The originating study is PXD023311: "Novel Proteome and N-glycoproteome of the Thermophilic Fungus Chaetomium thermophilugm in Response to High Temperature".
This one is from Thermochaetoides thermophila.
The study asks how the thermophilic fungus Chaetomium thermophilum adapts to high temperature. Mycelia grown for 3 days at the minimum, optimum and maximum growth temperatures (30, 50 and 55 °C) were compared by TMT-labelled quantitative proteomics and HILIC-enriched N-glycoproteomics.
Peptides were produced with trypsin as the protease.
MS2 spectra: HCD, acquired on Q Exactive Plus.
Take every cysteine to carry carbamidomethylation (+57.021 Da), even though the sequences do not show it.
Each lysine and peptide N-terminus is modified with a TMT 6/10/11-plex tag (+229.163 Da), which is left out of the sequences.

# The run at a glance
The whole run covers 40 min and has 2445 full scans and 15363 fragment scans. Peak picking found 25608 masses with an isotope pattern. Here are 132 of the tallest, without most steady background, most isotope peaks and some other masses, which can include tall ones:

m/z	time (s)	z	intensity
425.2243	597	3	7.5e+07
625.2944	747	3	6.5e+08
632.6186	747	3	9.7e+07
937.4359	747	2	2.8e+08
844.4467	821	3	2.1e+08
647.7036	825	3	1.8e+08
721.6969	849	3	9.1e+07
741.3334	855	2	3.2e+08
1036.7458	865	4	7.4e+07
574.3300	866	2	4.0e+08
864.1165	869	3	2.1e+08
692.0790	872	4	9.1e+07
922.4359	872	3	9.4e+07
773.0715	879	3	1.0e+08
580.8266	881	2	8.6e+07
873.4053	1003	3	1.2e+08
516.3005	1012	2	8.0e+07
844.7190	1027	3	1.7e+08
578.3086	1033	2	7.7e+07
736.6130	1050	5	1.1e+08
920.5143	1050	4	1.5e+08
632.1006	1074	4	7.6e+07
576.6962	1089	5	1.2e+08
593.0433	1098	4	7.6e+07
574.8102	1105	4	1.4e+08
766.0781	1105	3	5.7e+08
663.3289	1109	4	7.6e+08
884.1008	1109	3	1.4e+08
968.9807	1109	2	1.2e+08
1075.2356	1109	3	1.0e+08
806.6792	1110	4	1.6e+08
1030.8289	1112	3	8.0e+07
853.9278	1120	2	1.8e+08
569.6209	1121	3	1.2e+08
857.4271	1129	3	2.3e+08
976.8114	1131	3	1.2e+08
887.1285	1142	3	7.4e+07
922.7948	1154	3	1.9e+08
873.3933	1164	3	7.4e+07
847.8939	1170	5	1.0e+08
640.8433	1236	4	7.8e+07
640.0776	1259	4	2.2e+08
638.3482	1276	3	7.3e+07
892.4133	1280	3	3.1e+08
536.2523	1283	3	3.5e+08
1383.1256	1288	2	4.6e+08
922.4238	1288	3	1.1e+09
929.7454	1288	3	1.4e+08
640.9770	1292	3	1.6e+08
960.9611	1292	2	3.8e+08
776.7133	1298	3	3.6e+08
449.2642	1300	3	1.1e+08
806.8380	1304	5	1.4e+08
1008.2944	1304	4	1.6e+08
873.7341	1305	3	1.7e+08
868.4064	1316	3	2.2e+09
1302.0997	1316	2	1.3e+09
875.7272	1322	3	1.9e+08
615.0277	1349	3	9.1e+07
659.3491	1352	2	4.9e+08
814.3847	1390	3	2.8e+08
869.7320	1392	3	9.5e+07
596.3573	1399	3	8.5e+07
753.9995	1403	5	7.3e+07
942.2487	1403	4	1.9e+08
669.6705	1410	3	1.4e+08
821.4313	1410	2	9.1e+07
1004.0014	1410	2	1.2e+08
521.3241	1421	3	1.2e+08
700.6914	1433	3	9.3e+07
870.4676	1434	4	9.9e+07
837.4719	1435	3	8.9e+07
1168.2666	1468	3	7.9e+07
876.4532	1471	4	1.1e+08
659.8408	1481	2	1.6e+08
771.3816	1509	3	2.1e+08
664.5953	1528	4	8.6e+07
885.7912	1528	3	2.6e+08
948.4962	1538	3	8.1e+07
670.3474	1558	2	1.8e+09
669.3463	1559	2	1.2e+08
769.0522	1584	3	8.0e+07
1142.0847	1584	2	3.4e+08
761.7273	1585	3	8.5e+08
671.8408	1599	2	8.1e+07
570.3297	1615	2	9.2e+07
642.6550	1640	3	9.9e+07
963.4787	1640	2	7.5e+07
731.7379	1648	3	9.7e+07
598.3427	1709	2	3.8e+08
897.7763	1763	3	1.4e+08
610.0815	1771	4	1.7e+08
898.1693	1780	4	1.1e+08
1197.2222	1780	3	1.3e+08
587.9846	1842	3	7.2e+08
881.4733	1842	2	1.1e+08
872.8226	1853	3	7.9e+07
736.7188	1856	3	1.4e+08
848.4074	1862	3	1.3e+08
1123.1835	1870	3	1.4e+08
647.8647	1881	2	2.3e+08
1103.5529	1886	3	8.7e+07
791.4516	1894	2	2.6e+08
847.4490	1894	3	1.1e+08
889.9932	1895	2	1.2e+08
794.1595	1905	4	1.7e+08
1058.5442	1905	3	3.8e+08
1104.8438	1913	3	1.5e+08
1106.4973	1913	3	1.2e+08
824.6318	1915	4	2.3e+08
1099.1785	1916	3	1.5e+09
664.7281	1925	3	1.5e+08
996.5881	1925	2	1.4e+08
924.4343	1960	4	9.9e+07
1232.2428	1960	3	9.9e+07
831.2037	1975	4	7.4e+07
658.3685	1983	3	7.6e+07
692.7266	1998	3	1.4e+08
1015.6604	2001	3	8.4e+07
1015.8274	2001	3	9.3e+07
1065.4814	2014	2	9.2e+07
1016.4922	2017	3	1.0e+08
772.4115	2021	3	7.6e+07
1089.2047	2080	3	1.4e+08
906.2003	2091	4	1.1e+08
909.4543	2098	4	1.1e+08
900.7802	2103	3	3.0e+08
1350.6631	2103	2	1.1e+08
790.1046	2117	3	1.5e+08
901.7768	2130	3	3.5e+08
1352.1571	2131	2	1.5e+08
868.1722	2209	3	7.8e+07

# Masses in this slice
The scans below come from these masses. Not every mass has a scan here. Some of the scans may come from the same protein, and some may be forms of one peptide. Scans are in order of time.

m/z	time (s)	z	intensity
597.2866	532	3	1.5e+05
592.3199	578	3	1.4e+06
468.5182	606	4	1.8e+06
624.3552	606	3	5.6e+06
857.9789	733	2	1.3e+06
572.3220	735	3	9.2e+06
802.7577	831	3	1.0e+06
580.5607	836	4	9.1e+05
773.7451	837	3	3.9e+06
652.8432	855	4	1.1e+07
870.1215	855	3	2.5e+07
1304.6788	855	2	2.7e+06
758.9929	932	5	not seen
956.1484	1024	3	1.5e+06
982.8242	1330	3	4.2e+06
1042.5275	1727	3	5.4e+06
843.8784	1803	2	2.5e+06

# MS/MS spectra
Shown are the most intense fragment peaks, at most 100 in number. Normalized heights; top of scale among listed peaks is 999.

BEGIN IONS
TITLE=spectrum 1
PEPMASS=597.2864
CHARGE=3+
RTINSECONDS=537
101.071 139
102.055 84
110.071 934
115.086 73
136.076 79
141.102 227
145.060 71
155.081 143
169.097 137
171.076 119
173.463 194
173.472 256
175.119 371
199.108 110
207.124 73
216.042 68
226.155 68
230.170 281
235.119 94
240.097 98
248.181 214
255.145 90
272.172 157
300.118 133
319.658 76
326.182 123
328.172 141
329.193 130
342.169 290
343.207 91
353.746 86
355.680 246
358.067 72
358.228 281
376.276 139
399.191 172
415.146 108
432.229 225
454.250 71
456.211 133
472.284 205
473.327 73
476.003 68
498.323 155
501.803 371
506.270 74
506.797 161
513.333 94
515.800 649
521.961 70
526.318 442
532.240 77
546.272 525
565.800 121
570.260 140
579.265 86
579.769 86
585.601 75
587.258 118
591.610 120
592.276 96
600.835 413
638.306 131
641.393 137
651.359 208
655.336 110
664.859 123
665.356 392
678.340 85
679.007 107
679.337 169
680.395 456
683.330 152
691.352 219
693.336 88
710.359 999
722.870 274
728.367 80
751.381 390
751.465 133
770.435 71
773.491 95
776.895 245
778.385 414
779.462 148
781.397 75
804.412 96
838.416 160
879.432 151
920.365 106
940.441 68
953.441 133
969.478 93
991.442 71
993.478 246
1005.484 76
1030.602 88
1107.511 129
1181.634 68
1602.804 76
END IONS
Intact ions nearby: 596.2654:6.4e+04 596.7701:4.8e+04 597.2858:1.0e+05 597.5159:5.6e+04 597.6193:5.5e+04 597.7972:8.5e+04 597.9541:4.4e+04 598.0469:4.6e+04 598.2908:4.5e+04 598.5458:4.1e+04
Candidate sequences:
- SDNHNNTSGQYPAR	0.95
From: HTH La-type RNA-binding domain-containing protein (CTHT_0009940, G0S0G5, Chaetomium thermophilum)
Fragment annotation: 101.071 = immonium Q, 110.071 = immonium H, 136.076 = immonium Y, 175.119 = y1, 230.170 = intact tag, 326.182 = y3-NH3, 342.169 = b4 2+, 343.207 = y3, 399.191 = b5 2+, 432.229 = b2, 456.211 = b6 2+, 506.270 = y4, 546.272 = b3, 591.610 = precursor-NH3 3+, 655.336 = a4, 683.330 = b4, 691.352 = y6, 778.385 = y7, 879.432 = y8, 993.478 = y9, 1107.511 = y10

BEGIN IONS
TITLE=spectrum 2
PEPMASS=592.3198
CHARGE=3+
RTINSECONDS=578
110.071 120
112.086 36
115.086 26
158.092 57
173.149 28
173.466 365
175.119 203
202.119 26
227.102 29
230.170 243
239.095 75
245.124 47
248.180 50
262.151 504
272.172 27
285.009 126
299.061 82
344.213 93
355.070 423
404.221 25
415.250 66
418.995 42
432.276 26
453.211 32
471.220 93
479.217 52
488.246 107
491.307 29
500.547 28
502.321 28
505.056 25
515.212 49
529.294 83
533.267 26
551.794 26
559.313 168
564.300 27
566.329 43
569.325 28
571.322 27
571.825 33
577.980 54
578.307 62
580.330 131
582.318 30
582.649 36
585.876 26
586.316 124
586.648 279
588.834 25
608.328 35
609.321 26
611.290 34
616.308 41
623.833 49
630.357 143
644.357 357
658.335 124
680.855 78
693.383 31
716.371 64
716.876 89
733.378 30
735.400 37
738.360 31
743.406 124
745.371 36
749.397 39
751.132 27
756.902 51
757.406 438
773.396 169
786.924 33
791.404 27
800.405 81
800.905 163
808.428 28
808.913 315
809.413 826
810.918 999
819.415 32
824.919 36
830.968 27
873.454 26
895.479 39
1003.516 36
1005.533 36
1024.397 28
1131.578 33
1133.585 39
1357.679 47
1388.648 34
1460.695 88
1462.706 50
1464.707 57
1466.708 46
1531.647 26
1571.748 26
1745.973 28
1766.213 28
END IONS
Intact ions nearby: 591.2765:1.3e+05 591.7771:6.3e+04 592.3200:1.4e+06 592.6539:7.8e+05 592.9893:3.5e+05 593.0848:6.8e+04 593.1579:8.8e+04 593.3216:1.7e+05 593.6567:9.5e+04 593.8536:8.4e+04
Candidate sequences:
- NANESGKQPESR	0.99
From: HTH La-type RNA-binding domain-containing protein (CTHT_0009940, G0S0G5, Chaetomium thermophilum)
Fragment annotation: 112.086 = immonium R-NH3, 158.092 = y1-NH3, 175.119 = y1, 230.170 = intact tag, 245.124 = y2-NH3, 262.151 = y2, 344.213 = b1, 415.250 = b2, 471.220 = y4-NH3, 488.246 = y4, 502.321 = int. SGK, 529.294 = b3, 559.313 = y8 2+, 571.322 = b7-H2O 2+, 571.825 = b7-H2O 2+ M+1, 580.330 = b7 2+, 586.316 = precursor-H2O 3+, 586.648 = precursor-NH3 3+, 616.308 = y5, 623.833 = y9 2+, 644.357 = b8 2+, 658.335 = b4, 680.855 = y10 2+, 716.371 = y11 2+, 716.876 = y11 2+ M+1, 745.371 = b5, 757.406 = b10 2+

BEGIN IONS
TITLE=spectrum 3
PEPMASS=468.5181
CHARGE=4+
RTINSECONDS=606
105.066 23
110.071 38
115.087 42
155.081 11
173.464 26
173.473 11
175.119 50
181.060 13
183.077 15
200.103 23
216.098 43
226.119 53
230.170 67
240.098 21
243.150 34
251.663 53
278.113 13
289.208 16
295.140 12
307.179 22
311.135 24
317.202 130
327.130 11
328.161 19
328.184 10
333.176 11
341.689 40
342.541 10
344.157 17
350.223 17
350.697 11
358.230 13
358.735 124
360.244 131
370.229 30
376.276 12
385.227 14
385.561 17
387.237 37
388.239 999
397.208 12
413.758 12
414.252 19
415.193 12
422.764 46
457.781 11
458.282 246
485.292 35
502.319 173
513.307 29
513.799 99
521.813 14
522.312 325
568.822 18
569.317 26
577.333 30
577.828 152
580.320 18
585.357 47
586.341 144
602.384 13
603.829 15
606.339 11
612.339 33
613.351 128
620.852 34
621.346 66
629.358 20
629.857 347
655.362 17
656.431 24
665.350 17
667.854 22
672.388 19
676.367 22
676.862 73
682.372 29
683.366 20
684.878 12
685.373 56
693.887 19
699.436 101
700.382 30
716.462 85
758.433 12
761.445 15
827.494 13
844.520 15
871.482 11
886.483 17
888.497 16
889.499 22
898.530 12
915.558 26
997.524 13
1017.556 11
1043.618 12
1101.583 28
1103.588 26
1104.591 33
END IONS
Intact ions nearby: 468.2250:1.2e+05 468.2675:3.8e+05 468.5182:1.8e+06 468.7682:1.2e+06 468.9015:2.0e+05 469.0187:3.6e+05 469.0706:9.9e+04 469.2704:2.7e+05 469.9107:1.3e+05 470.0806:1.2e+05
Candidate sequences:
- SAPQSQQAQPSKR	0.99
From: HTH La-type RNA-binding domain-containing protein (CTHT_0009940, G0S0G5, Chaetomium thermophilum)
Fragment annotation: 175.119 = y1, 200.103 = int. QA, 216.098 = int. QS, 226.119 = int. PQ, 230.170 = intact tag, 289.208 = a1, 317.202 = b1, 328.161 = int. QQA, 344.157 = int. QSQ, 350.223 = y4-NH3 2+, 358.735 = y4 2+, 360.244 = a2, 370.229 = b2-H2O, 388.239 = b2, 413.758 = y5-H2O 2+, 414.252 = y5-NH3 2+, 415.193 = int. SQQA, 422.764 = y5 2+, 458.282 = y6 2+, 485.292 = b3, 513.307 = y7-H2O 2+, 513.799 = y7-NH3 2+, 522.312 = y7 2+, 577.333 = y8-H2O 2+, 577.828 = y8-NH3 2+, 585.357 = a4, 586.341 = y8 2+, 602.384 = y3-NH3, 613.351 = b4, 620.852 = y9-H2O 2+, 621.346 = y9-NH3 2+, 629.857 = y9 2+, 672.388 = a5, 682.372 = b5-H2O, 684.878 = y10-H2O 2+, 685.373 = y10-NH3 2+, 693.887 = y10 2+, 699.436 = y4-NH3, 700.382 = b5, 716.462 = y4, 827.494 = y5-NH3, 844.520 = y5, 898.530 = y6-NH3, 915.558 = y6, 1043.618 = y7

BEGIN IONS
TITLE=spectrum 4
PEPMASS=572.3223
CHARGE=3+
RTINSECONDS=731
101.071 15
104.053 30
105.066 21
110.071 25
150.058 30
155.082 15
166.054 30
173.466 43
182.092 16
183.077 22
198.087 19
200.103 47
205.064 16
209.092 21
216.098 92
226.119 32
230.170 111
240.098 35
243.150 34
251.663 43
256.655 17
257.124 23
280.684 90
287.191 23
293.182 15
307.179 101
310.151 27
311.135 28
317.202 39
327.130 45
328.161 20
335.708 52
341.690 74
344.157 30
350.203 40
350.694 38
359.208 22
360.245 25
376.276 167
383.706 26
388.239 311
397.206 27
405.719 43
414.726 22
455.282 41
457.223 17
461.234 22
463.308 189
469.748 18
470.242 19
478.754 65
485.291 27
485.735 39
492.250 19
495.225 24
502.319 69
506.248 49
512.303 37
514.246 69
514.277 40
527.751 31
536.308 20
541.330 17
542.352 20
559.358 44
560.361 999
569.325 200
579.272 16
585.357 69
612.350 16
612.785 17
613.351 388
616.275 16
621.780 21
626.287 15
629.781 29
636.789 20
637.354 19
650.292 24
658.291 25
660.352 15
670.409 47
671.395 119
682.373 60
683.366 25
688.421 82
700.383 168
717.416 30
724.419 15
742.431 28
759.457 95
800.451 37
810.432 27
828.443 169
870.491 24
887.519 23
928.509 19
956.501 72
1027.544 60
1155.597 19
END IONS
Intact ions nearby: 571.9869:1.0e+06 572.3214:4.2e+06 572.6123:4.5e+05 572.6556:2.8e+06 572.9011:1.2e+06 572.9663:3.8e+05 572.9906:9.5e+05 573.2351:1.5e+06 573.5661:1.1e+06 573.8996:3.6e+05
Compared with scan 3, this peptide measures about 156.10 Da lighter. Recurring here: scan 3's b1, b2, b3, b4 and b5. Shifted by that mass, divided by the ion's charge: that scan's y4 to 560.361 (y3 here), y4 2+ to 280.684 (y3 2+ here), y5 to 688.421 (y4 here), y6 to 759.457 (y5 here), y7 to 887.519 (y6 here).
Candidate sequences:
- SAPQSQQAQPSK	0.99
From: HTH La-type RNA-binding domain-containing protein (CTHT_0009940, G0S0G5, Chaetomium thermophilum)
Fragment annotation: 101.071 = immonium Q, 198.087 = int. QS-H2O, 200.103 = int. QA, 216.098 = int. QS, 226.119 = int. PQ, 230.170 = intact tag, 257.124 = int. QQ, 280.684 = y3 2+, 317.202 = b1, 328.161 = int. QQA, 335.708 = y4-H2O 2+, 344.157 = int. QSQ, 360.245 = a2, 376.276 = y1, 388.239 = b2, 463.308 = y2, 485.291 = b3, 542.352 = y3-H2O, 560.361 = y3, 585.357 = a4, 613.351 = b4, 670.409 = y4-H2O, 671.395 = y4-NH3, 682.373 = b5-H2O, 688.421 = y4, 700.383 = b5, 742.431 = y5-NH3, 759.457 = y5, 800.451 = a6, 810.432 = b6-H2O, 828.443 = b6, 870.491 = y6-NH3, 887.519 = y6, 928.509 = a7, 956.501 = b7, 1027.544 = b8, 1155.597 = b9

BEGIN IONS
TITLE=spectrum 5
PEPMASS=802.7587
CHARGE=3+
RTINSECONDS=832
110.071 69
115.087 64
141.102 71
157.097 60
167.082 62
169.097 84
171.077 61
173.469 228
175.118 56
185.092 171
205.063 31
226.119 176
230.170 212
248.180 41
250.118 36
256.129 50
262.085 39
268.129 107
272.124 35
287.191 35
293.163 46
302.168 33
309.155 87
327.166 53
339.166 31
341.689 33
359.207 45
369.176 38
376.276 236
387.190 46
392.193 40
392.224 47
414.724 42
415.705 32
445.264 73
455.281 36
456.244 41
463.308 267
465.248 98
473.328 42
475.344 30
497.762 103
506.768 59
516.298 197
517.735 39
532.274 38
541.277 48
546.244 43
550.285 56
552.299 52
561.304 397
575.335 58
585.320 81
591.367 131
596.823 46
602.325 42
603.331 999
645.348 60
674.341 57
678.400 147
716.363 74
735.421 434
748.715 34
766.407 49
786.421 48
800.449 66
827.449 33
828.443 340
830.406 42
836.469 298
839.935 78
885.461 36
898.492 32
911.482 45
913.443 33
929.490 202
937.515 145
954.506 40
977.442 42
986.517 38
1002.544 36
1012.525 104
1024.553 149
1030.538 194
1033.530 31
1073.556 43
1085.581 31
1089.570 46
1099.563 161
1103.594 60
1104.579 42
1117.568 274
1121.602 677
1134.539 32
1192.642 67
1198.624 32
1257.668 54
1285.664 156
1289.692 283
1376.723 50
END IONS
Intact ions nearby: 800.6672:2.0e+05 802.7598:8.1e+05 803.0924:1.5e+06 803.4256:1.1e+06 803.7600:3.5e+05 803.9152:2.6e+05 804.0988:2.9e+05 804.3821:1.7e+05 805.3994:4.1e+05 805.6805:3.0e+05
Candidate sequences:
- SQASPQTTSPAPSTTGSQSK	0.99
From: HTH La-type RNA-binding domain-containing protein (CTHT_0009940, G0S0G5, Chaetomium thermophilum)
Fragment annotation: 141.102 = int. PA-CO, 157.097 = int. SP-CO, 167.082 = int. SP-H2O, 169.097 = int. PA, 185.092 = int. SP, 226.119 = int. PQ, 230.170 = intact tag, 256.129 = int. ASP, 309.155 = int. PQT-H2O, 327.166 = int. PQT, 359.207 = y5-H2O 2+, 376.276 = y1, 387.190 = int. TTSP, 445.264 = b2, 463.308 = y2, 516.298 = b3, 552.299 = y9-H2O 2+, 561.304 = y9 2+, 575.335 = a4, 585.320 = b4-H2O, 591.367 = y3, 596.823 = y10 2+, 603.331 = b4, 645.348 = y11 2+, 678.400 = y4, 735.421 = y5, 800.449 = a6, 828.443 = b6, 836.469 = y6, 911.482 = b7-H2O, 929.490 = b7, 937.515 = y7, 1002.544 = a8, 1012.525 = b8-H2O, 1024.553 = y8, 1030.538 = b8, 1089.570 = a9, 1099.563 = b9-H2O, 1103.594 = y9-H2O, 1104.579 = y9-NH3, 1117.568 = b9, 1121.602 = y9, 1192.642 = y10, 1257.668 = a11, 1285.664 = b11, 1289.692 = y11, 1376.723 = y12

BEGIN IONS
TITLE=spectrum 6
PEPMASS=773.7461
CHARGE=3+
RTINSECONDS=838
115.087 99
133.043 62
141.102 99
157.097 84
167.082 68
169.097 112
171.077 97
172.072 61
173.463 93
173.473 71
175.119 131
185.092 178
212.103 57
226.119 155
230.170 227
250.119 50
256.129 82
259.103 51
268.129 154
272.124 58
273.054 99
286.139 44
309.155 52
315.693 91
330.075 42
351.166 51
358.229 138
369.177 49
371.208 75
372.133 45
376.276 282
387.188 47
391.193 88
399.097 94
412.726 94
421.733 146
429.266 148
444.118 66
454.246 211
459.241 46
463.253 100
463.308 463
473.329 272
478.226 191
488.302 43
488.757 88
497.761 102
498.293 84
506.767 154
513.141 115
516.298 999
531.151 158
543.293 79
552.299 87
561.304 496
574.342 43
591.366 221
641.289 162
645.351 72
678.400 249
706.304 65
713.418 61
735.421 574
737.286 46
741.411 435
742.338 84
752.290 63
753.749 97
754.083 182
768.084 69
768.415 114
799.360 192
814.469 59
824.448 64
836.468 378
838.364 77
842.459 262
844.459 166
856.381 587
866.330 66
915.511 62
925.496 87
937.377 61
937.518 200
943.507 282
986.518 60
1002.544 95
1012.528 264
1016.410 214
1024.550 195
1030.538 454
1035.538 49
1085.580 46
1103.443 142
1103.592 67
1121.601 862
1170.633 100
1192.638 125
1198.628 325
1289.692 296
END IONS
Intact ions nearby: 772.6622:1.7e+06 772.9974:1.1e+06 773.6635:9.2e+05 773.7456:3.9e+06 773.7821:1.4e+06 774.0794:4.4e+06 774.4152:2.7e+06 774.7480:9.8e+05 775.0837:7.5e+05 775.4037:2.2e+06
Relative to scan 5, the neutral mass is about 87.04 Da lighter. Shared peaks include that scan's y6, y7, y8, y9, y9 2+, y10, y11 and y11 2+. Shifted by that mass: that scan's b2 to 358.229 (b1 here), b3 to 429.266 (b2 here), b4 to 516.298 (b3 here), b6 to 741.411 (b5 here), b7 to 842.459 (b6 here).
Candidate sequences:
- QASPQTTSPAPSTTGSQSK	0.99
From: HTH La-type RNA-binding domain-containing protein (CTHT_0009940, G0S0G5, Chaetomium thermophilum)
Fragment annotation: 141.102 = int. PA-CO, 157.097 = int. SP-CO, 167.082 = int. SP-H2O, 169.097 = int. PA, 185.092 = int. SP, 226.119 = int. PQ, 230.170 = intact tag, 256.129 = int. ASP, 268.129 = int. TSP-H2O, 286.139 = int. TSP, 358.229 = b1, 376.276 = y1, 387.188 = int. TTSP, 429.266 = b2, 463.308 = y2, 488.302 = a3, 498.293 = b3-H2O, 516.298 = b3, 552.299 = y9-H2O 2+, 561.304 = y9 2+, 574.342 = y3-NH3, 591.366 = y3, 645.351 = y11 2+, 678.400 = y4, 713.418 = a5, 735.421 = y5, 741.411 = b5, 814.469 = a6, 824.448 = b6-H2O, 836.468 = y6, 842.459 = b6, 915.511 = a7, 925.496 = b7-H2O, 937.518 = y7, 943.507 = b7, 1002.544 = a8, 1012.528 = b8-H2O, 1024.550 = y8, 1030.538 = b8, 1103.592 = y9-H2O, 1121.601 = y9, 1170.633 = a10, 1192.638 = y10, 1198.628 = b10, 1289.692 = y11

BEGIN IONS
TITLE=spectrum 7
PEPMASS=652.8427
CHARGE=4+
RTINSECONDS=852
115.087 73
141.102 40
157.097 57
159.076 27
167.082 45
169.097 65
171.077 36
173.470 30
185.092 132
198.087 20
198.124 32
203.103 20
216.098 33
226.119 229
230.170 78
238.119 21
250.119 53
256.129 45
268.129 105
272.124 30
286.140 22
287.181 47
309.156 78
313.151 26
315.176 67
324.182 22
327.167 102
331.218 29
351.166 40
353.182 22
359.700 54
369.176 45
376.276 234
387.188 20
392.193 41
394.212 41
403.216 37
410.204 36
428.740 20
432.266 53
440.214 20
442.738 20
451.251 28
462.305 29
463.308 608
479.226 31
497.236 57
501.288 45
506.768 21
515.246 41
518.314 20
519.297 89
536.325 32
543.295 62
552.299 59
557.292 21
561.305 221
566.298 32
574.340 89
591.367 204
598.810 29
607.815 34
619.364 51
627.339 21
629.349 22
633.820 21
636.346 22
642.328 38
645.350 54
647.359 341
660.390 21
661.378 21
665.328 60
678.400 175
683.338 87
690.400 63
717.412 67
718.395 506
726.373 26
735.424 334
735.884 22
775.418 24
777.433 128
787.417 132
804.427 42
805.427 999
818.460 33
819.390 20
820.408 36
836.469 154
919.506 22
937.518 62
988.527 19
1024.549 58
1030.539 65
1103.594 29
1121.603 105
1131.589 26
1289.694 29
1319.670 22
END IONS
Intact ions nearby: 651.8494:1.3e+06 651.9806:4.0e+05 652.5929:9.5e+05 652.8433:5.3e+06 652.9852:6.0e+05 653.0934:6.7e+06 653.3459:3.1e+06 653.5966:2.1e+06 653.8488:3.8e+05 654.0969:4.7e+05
Relative to scan 5, this peptide measures about 202.09 Da heavier. Shared peaks include that scan's y5, y6, y7, y8, y9, y9 2+, y11 and y11 2+. Shifted by that mass: that scan's b2 to 647.359 (b4 here), b3 to 718.395 (b5 here), b4 to 805.427 (b6 here), b6 to 1030.539 (b8 here), b7 to 1131.589 (b9 here).
Candidate sequences:
- TTSQASPQTTSPAPSTTGSQSK	0.99
From: HTH La-type RNA-binding domain-containing protein (CTHT_0009940, G0S0G5, Chaetomium thermophilum)
Fragment annotation: 141.102 = int. PA-CO, 157.097 = int. SP-CO, 159.076 = int. AS, 167.082 = int. SP-H2O, 169.097 = int. PA, 185.092 = int. SP, 198.087 = int. SQ-H2O, 198.124 = int. PQ-CO, 203.103 = int. TT, 216.098 = int. SQ, 226.119 = int. PQ, 230.170 = intact tag, 238.119 = int. ASP-H2O, 256.129 = int. ASP, 268.129 = int. TSP-H2O, 286.140 = int. TSP, 287.181 = y3-H2O 2+, 309.156 = int. PQT-H2O, 313.151 = int. SPQ, 327.167 = int. PQT, 331.218 = b1, 353.182 = int. SPAP, 359.700 = y5-NH3 2+, 376.276 = y1, 387.188 = int. TTSP, 432.266 = b2, 463.308 = y2, 501.288 = b3-H2O, 515.246 = int. PQTTS, 519.297 = b3, 552.299 = y9-H2O 2+, 561.305 = y9 2+, 574.340 = y3-NH3, 591.367 = y3, 619.364 = a4, 629.349 = b4-H2O, 636.346 = y11-H2O 2+, 645.350 = y11 2+, 647.359 = b4, 660.390 = y4-H2O, 661.378 = y4-NH3, 678.400 = y4, 690.400 = a5, 717.412 = y5-H2O, 718.395 = b5, 735.424 = y5, 777.433 = a6, 787.417 = b6-H2O, 805.427 = b6, 818.460 = y6-H2O, 836.469 = y6, 919.506 = y7-H2O, 937.518 = y7, 1024.549 = y8, 1030.539 = b8, 1103.594 = y9-H2O, 1121.603 = y9, 1131.589 = b9, 1289.694 = y11, 1319.670 = b11

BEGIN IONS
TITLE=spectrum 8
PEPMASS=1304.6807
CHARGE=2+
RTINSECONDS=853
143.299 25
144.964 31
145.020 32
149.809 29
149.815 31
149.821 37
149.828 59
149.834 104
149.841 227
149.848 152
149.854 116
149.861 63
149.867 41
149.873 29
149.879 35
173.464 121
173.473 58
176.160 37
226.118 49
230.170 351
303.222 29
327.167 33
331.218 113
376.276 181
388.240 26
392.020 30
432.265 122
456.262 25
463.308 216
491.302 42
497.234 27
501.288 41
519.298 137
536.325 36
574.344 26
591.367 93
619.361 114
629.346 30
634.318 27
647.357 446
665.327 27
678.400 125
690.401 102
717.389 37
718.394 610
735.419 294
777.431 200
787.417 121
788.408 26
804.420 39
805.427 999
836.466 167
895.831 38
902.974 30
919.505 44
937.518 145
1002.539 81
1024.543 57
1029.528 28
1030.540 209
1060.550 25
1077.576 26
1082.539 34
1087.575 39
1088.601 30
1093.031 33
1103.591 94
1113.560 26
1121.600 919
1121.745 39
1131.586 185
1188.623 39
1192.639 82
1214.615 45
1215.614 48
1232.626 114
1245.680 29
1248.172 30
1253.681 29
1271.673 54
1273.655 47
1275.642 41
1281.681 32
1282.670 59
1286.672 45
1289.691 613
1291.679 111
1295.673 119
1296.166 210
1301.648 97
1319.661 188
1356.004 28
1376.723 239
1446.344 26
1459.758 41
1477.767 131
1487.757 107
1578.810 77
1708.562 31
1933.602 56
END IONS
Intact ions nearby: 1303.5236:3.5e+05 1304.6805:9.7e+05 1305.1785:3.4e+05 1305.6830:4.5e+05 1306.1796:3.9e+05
The same neutral mass as scan 7, in a different charge state and at about the same time. Recurring here: scan 7's y3, y4, y5, y6, y7, y8, y9 and y11.
Candidate sequences:
- TTSQASPQTTSPAPSTTGSQSK	0.99
From: HTH La-type RNA-binding domain-containing protein (CTHT_0009940, G0S0G5, Chaetomium thermophilum)
Fragment annotation: 226.118 = int. PQ, 230.170 = intact tag, 303.222 = a1, 327.167 = int. PQT, 331.218 = b1, 376.276 = y1, 432.265 = b2, 463.308 = y2, 491.302 = a3, 501.288 = b3-H2O, 519.298 = b3, 574.344 = y3-NH3, 591.367 = y3, 619.361 = a4, 629.346 = b4-H2O, 647.357 = b4, 678.400 = y4, 690.401 = a5, 718.394 = b5, 735.419 = y5, 777.431 = a6, 787.417 = b6-H2O, 805.427 = b6, 836.466 = y6, 919.505 = y7-H2O, 937.518 = y7, 1002.539 = a8, 1024.543 = y8, 1030.540 = b8, 1103.591 = y9-H2O, 1121.600 = y9, 1131.586 = b9, 1192.639 = y10, 1214.615 = b10-H2O, 1215.614 = b10-NH3, 1232.626 = b10, 1271.673 = y11-H2O, 1289.691 = y11, 1295.673 = precursor-H2O 2+, 1296.166 = precursor-NH3 2+, 1301.648 = b11-H2O, 1319.661 = b11, 1376.723 = y12, 1459.758 = y13-H2O, 1477.767 = y13, 1487.757 = b13, 1578.810 = y14

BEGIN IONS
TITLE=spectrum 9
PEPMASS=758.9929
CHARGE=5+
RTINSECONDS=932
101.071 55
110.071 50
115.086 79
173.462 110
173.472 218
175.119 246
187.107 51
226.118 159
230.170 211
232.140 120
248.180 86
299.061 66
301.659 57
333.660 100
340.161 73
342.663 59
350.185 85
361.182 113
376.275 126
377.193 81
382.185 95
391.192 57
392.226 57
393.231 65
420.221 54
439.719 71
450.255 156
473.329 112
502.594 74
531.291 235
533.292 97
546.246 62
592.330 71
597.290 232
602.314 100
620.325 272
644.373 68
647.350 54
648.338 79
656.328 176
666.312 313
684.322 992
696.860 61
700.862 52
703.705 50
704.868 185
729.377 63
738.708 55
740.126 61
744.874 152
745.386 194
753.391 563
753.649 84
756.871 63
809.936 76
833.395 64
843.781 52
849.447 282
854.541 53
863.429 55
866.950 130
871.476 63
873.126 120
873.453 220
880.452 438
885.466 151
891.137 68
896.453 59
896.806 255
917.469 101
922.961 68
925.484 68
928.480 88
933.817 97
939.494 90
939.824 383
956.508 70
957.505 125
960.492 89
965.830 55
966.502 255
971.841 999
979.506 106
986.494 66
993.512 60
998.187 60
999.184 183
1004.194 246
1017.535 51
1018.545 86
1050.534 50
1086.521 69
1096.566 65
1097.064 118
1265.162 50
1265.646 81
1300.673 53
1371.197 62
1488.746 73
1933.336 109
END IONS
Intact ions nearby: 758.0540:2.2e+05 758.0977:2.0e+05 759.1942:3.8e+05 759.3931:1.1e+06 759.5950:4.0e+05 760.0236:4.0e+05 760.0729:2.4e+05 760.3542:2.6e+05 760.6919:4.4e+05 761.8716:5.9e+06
Candidate sequences:
- YGM[Oxidation]SPPPQAAPTRPHPQNLPPTSSRPPPSPTER	0.99
From: Putative calcium ion binding protein (CTHT_0009800, G0S0F1, Chaetomium thermophilum)
Fragment annotation: 101.071 = immonium Q, 110.071 = immonium H, 175.119 = y1, 226.118 = int. PQ, 230.170 = intact tag, 340.161 = int. PQN, 393.231 = b1, 420.221 = int. PPPQ, 450.255 = b2, 502.594 = y14 3+, 533.292 = b3-CH4SO, 597.290 = b3, 620.325 = b4-CH4SO, 647.350 = int. PQNLPP, 656.328 = a4, 666.312 = b4-H2O, 684.322 = b4, 704.868 = y13 2+, 744.874 = y14-NH3 2+, 753.391 = y14 2+, 809.936 = y15 2+, 849.447 = y23 3+, 863.429 = y8-NH3, 866.950 = y16 2+, 873.126 = y24 3+, 873.453 = y24 3+ M+1, 880.452 = y8, 896.806 = y25 3+, 917.469 = b15 2+, 939.494 = y26 3+, 971.841 = y27 3+, 979.506 = y18 2+, 1004.194 = y28 3+, 1018.545 = y9-H2O, 1086.521 = b8-NH3, 1096.566 = y20 2+, 1097.064 = y20 2+ M+1, 1265.162 = y23-NH3 2+, 1300.673 = y24-NH3 2+, 1488.746 = y14-NH3

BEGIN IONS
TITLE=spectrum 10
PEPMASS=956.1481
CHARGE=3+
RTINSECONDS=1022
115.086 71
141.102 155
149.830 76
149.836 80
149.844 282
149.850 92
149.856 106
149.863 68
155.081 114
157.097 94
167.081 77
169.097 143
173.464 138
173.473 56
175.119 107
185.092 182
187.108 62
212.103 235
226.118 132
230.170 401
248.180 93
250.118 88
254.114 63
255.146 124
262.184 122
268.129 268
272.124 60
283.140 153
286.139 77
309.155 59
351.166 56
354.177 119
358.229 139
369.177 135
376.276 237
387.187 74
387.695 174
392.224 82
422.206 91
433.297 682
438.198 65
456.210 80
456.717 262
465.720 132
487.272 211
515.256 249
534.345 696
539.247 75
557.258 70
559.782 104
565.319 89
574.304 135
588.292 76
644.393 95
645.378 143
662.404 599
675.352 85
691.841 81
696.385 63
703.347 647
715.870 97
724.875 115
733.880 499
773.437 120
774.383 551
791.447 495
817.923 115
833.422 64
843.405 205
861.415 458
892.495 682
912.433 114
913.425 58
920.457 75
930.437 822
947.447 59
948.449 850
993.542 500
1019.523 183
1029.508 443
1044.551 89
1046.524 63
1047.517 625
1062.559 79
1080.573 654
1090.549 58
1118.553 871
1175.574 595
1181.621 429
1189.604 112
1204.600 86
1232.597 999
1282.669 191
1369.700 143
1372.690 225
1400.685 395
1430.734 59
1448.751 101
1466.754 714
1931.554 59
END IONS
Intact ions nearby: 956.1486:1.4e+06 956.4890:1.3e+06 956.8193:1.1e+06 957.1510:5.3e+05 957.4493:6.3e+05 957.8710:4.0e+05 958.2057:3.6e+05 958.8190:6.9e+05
Candidate sequences:
- QESEASSVAGGPAPSTTSTTEQTGK	0.99
From: HTH La-type RNA-binding domain-containing protein (CTHT_0009940, G0S0G5, Chaetomium thermophilum)
Fragment annotation: 141.102 = int. PA-CO, 155.081 = int. GP, 157.097 = int. PS-CO, 167.081 = int. PS-H2O, 169.097 = int. PA, 185.092 = int. PS, 187.108 = int. SV, 212.103 = int. GGP, 226.118 = int. GPA, 230.170 = intact tag, 268.129 = int. PST-H2O, 283.140 = int. AGGP, 286.139 = int. PST, 358.229 = b1, 376.276 = y1, 387.187 = int. PSTT, 433.297 = y2, 487.272 = b2, 534.345 = y3, 574.304 = b3, 644.393 = y4-H2O, 645.378 = y4-NH3, 662.404 = y4, 675.352 = a4, 703.347 = b4, 724.875 = y12-H2O 2+, 733.880 = y12 2+, 773.437 = y5-H2O, 774.383 = b5, 791.447 = y5, 817.923 = y14 2+, 833.422 = a6, 843.405 = b6-H2O, 861.415 = b6, 892.495 = y6, 920.457 = a7, 930.437 = b7-H2O, 948.449 = b7, 993.542 = y7, 1019.523 = a8, 1029.508 = b8-H2O, 1047.517 = b8, 1062.559 = y8-H2O, 1080.573 = y8, 1118.553 = b9, 1175.574 = b10, 1181.621 = y9, 1204.600 = a11, 1232.597 = b11, 1282.669 = y10, 1369.700 = y11, 1372.690 = a13, 1400.685 = b13, 1448.751 = y12-H2O, 1466.754 = y12

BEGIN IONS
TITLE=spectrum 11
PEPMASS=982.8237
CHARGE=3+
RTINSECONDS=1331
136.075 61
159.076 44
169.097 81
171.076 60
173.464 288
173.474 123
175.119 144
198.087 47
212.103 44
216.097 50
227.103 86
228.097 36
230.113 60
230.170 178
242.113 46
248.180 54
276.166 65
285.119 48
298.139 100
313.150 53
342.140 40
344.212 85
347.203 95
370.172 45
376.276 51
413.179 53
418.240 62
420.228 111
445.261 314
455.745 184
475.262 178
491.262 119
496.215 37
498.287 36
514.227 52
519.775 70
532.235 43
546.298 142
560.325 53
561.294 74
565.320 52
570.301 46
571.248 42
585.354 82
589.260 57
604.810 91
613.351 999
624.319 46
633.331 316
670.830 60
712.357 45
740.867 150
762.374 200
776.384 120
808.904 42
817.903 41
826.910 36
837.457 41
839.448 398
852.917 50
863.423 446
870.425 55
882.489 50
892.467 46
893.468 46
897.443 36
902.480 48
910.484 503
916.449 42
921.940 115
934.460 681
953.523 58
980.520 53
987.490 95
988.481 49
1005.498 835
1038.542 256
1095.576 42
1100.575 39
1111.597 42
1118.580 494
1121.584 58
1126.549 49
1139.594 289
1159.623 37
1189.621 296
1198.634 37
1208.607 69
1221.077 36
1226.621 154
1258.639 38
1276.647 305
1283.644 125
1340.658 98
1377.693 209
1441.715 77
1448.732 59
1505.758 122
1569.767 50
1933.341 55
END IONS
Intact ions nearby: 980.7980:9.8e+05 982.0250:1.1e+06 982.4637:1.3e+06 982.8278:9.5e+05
Candidate sequences:
- NTPAPEAAGTSGGTGATSAIAATESAGAATR	0.99
From: Inhibitor of growth protein N-terminal histone-binding domain-containing protein (CTHT_0025240, G0S5X2, Chaetomium thermophilum)
Fragment annotation: 159.076 = int. GT, 169.097 = int. PA, 175.119 = y1, 198.087 = int. GGT-H2O, 212.103 = int. AGT-H2O, 216.097 = int. GGT, 227.103 = int. PE, 230.113 = int. AGT, 230.170 = intact tag, 276.166 = y2, 298.139 = int. APE, 344.212 = b1, 347.203 = y3, 418.240 = y4, 445.261 = b2, 475.262 = y5, 546.298 = y6, 585.354 = a4, 613.351 = b4, 633.331 = y7, 762.374 = y8, 839.448 = b6, 863.423 = y9, 882.489 = a7, 892.467 = b7-H2O, 893.468 = b7-H2O M+1, 910.484 = b7, 916.449 = y10-H2O, 934.460 = y10, 987.490 = y11-H2O, 988.481 = y11-NH3, 1005.498 = y11, 1038.542 = b9, 1100.575 = y12-H2O, 1111.597 = a10, 1118.580 = y12, 1121.584 = b10-H2O, 1139.594 = b10, 1189.621 = y13, 1198.634 = a11, 1208.607 = b11-H2O, 1226.621 = b11, 1258.639 = y14-H2O, 1276.647 = y14, 1283.644 = b12, 1340.658 = b13, 1377.693 = y15, 1441.715 = b14, 1448.732 = y16, 1505.758 = y17, 1569.767 = b16

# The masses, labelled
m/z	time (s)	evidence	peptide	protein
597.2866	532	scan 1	SDNHNNTSGQYPAR	HTH La-type RNA-binding domain-containing protein (G0S0G5)
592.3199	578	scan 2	NANESGKQPESR	HTH La-type RNA-binding domain-containing protein (G0S0G5)
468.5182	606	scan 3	SAPQSQQAQPSKR	HTH La-type RNA-binding domain-containing protein (G0S0G5)
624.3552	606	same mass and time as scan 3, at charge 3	SAPQSQQAQPSKR	HTH La-type RNA-binding domain-containing protein (G0S0G5)
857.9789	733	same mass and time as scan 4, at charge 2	SAPQSQQAQPSK	HTH La-type RNA-binding domain-containing protein (G0S0G5)
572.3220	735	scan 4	SAPQSQQAQPSK	HTH La-type RNA-binding domain-containing protein (G0S0G5)
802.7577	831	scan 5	SQASPQTTSPAPSTTGSQSK	HTH La-type RNA-binding domain-containing protein (G0S0G5)
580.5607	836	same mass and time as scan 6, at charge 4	QASPQTTSPAPSTTGSQSK	HTH La-type RNA-binding domain-containing protein (G0S0G5)
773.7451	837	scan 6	QASPQTTSPAPSTTGSQSK	HTH La-type RNA-binding domain-containing protein (G0S0G5)
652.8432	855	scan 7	TTSQASPQTTSPAPSTTGSQSK	HTH La-type RNA-binding domain-containing protein (G0S0G5)
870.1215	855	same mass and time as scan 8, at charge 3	TTSQASPQTTSPAPSTTGSQSK	HTH La-type RNA-binding domain-containing protein (G0S0G5)
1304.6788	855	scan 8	TTSQASPQTTSPAPSTTGSQSK	HTH La-type RNA-binding domain-containing protein (G0S0G5)
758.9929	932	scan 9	YGM[Oxidation]SPPPQAAPTRPHPQNLPPTSSRPPPSPTER	Putative calcium ion binding protein (G0S0F1)
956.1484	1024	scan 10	QESEASSVAGGPAPSTTSTTEQTGK	HTH La-type RNA-binding domain-containing protein (G0S0G5)
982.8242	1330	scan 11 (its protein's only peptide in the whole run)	NTPAPEAAGTSGGTGATSAIAATESAGAATR	Inhibitor of growth protein N-terminal histone-binding domain-containing protein (G0S5X2) (rests on one peptide)
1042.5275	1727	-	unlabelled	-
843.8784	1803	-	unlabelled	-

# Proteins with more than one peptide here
- Scans 1, 2, 3, 4, 5, 6, 7, 8 and 10: 8 peptides of HTH La-type RNA-binding domain-containing protein (CTHT_0009940, G0S0G5, Chaetomium thermophilum). These scans cover residues 17-38, 78-114, 398-410 and 517-530 of its 1051 residues.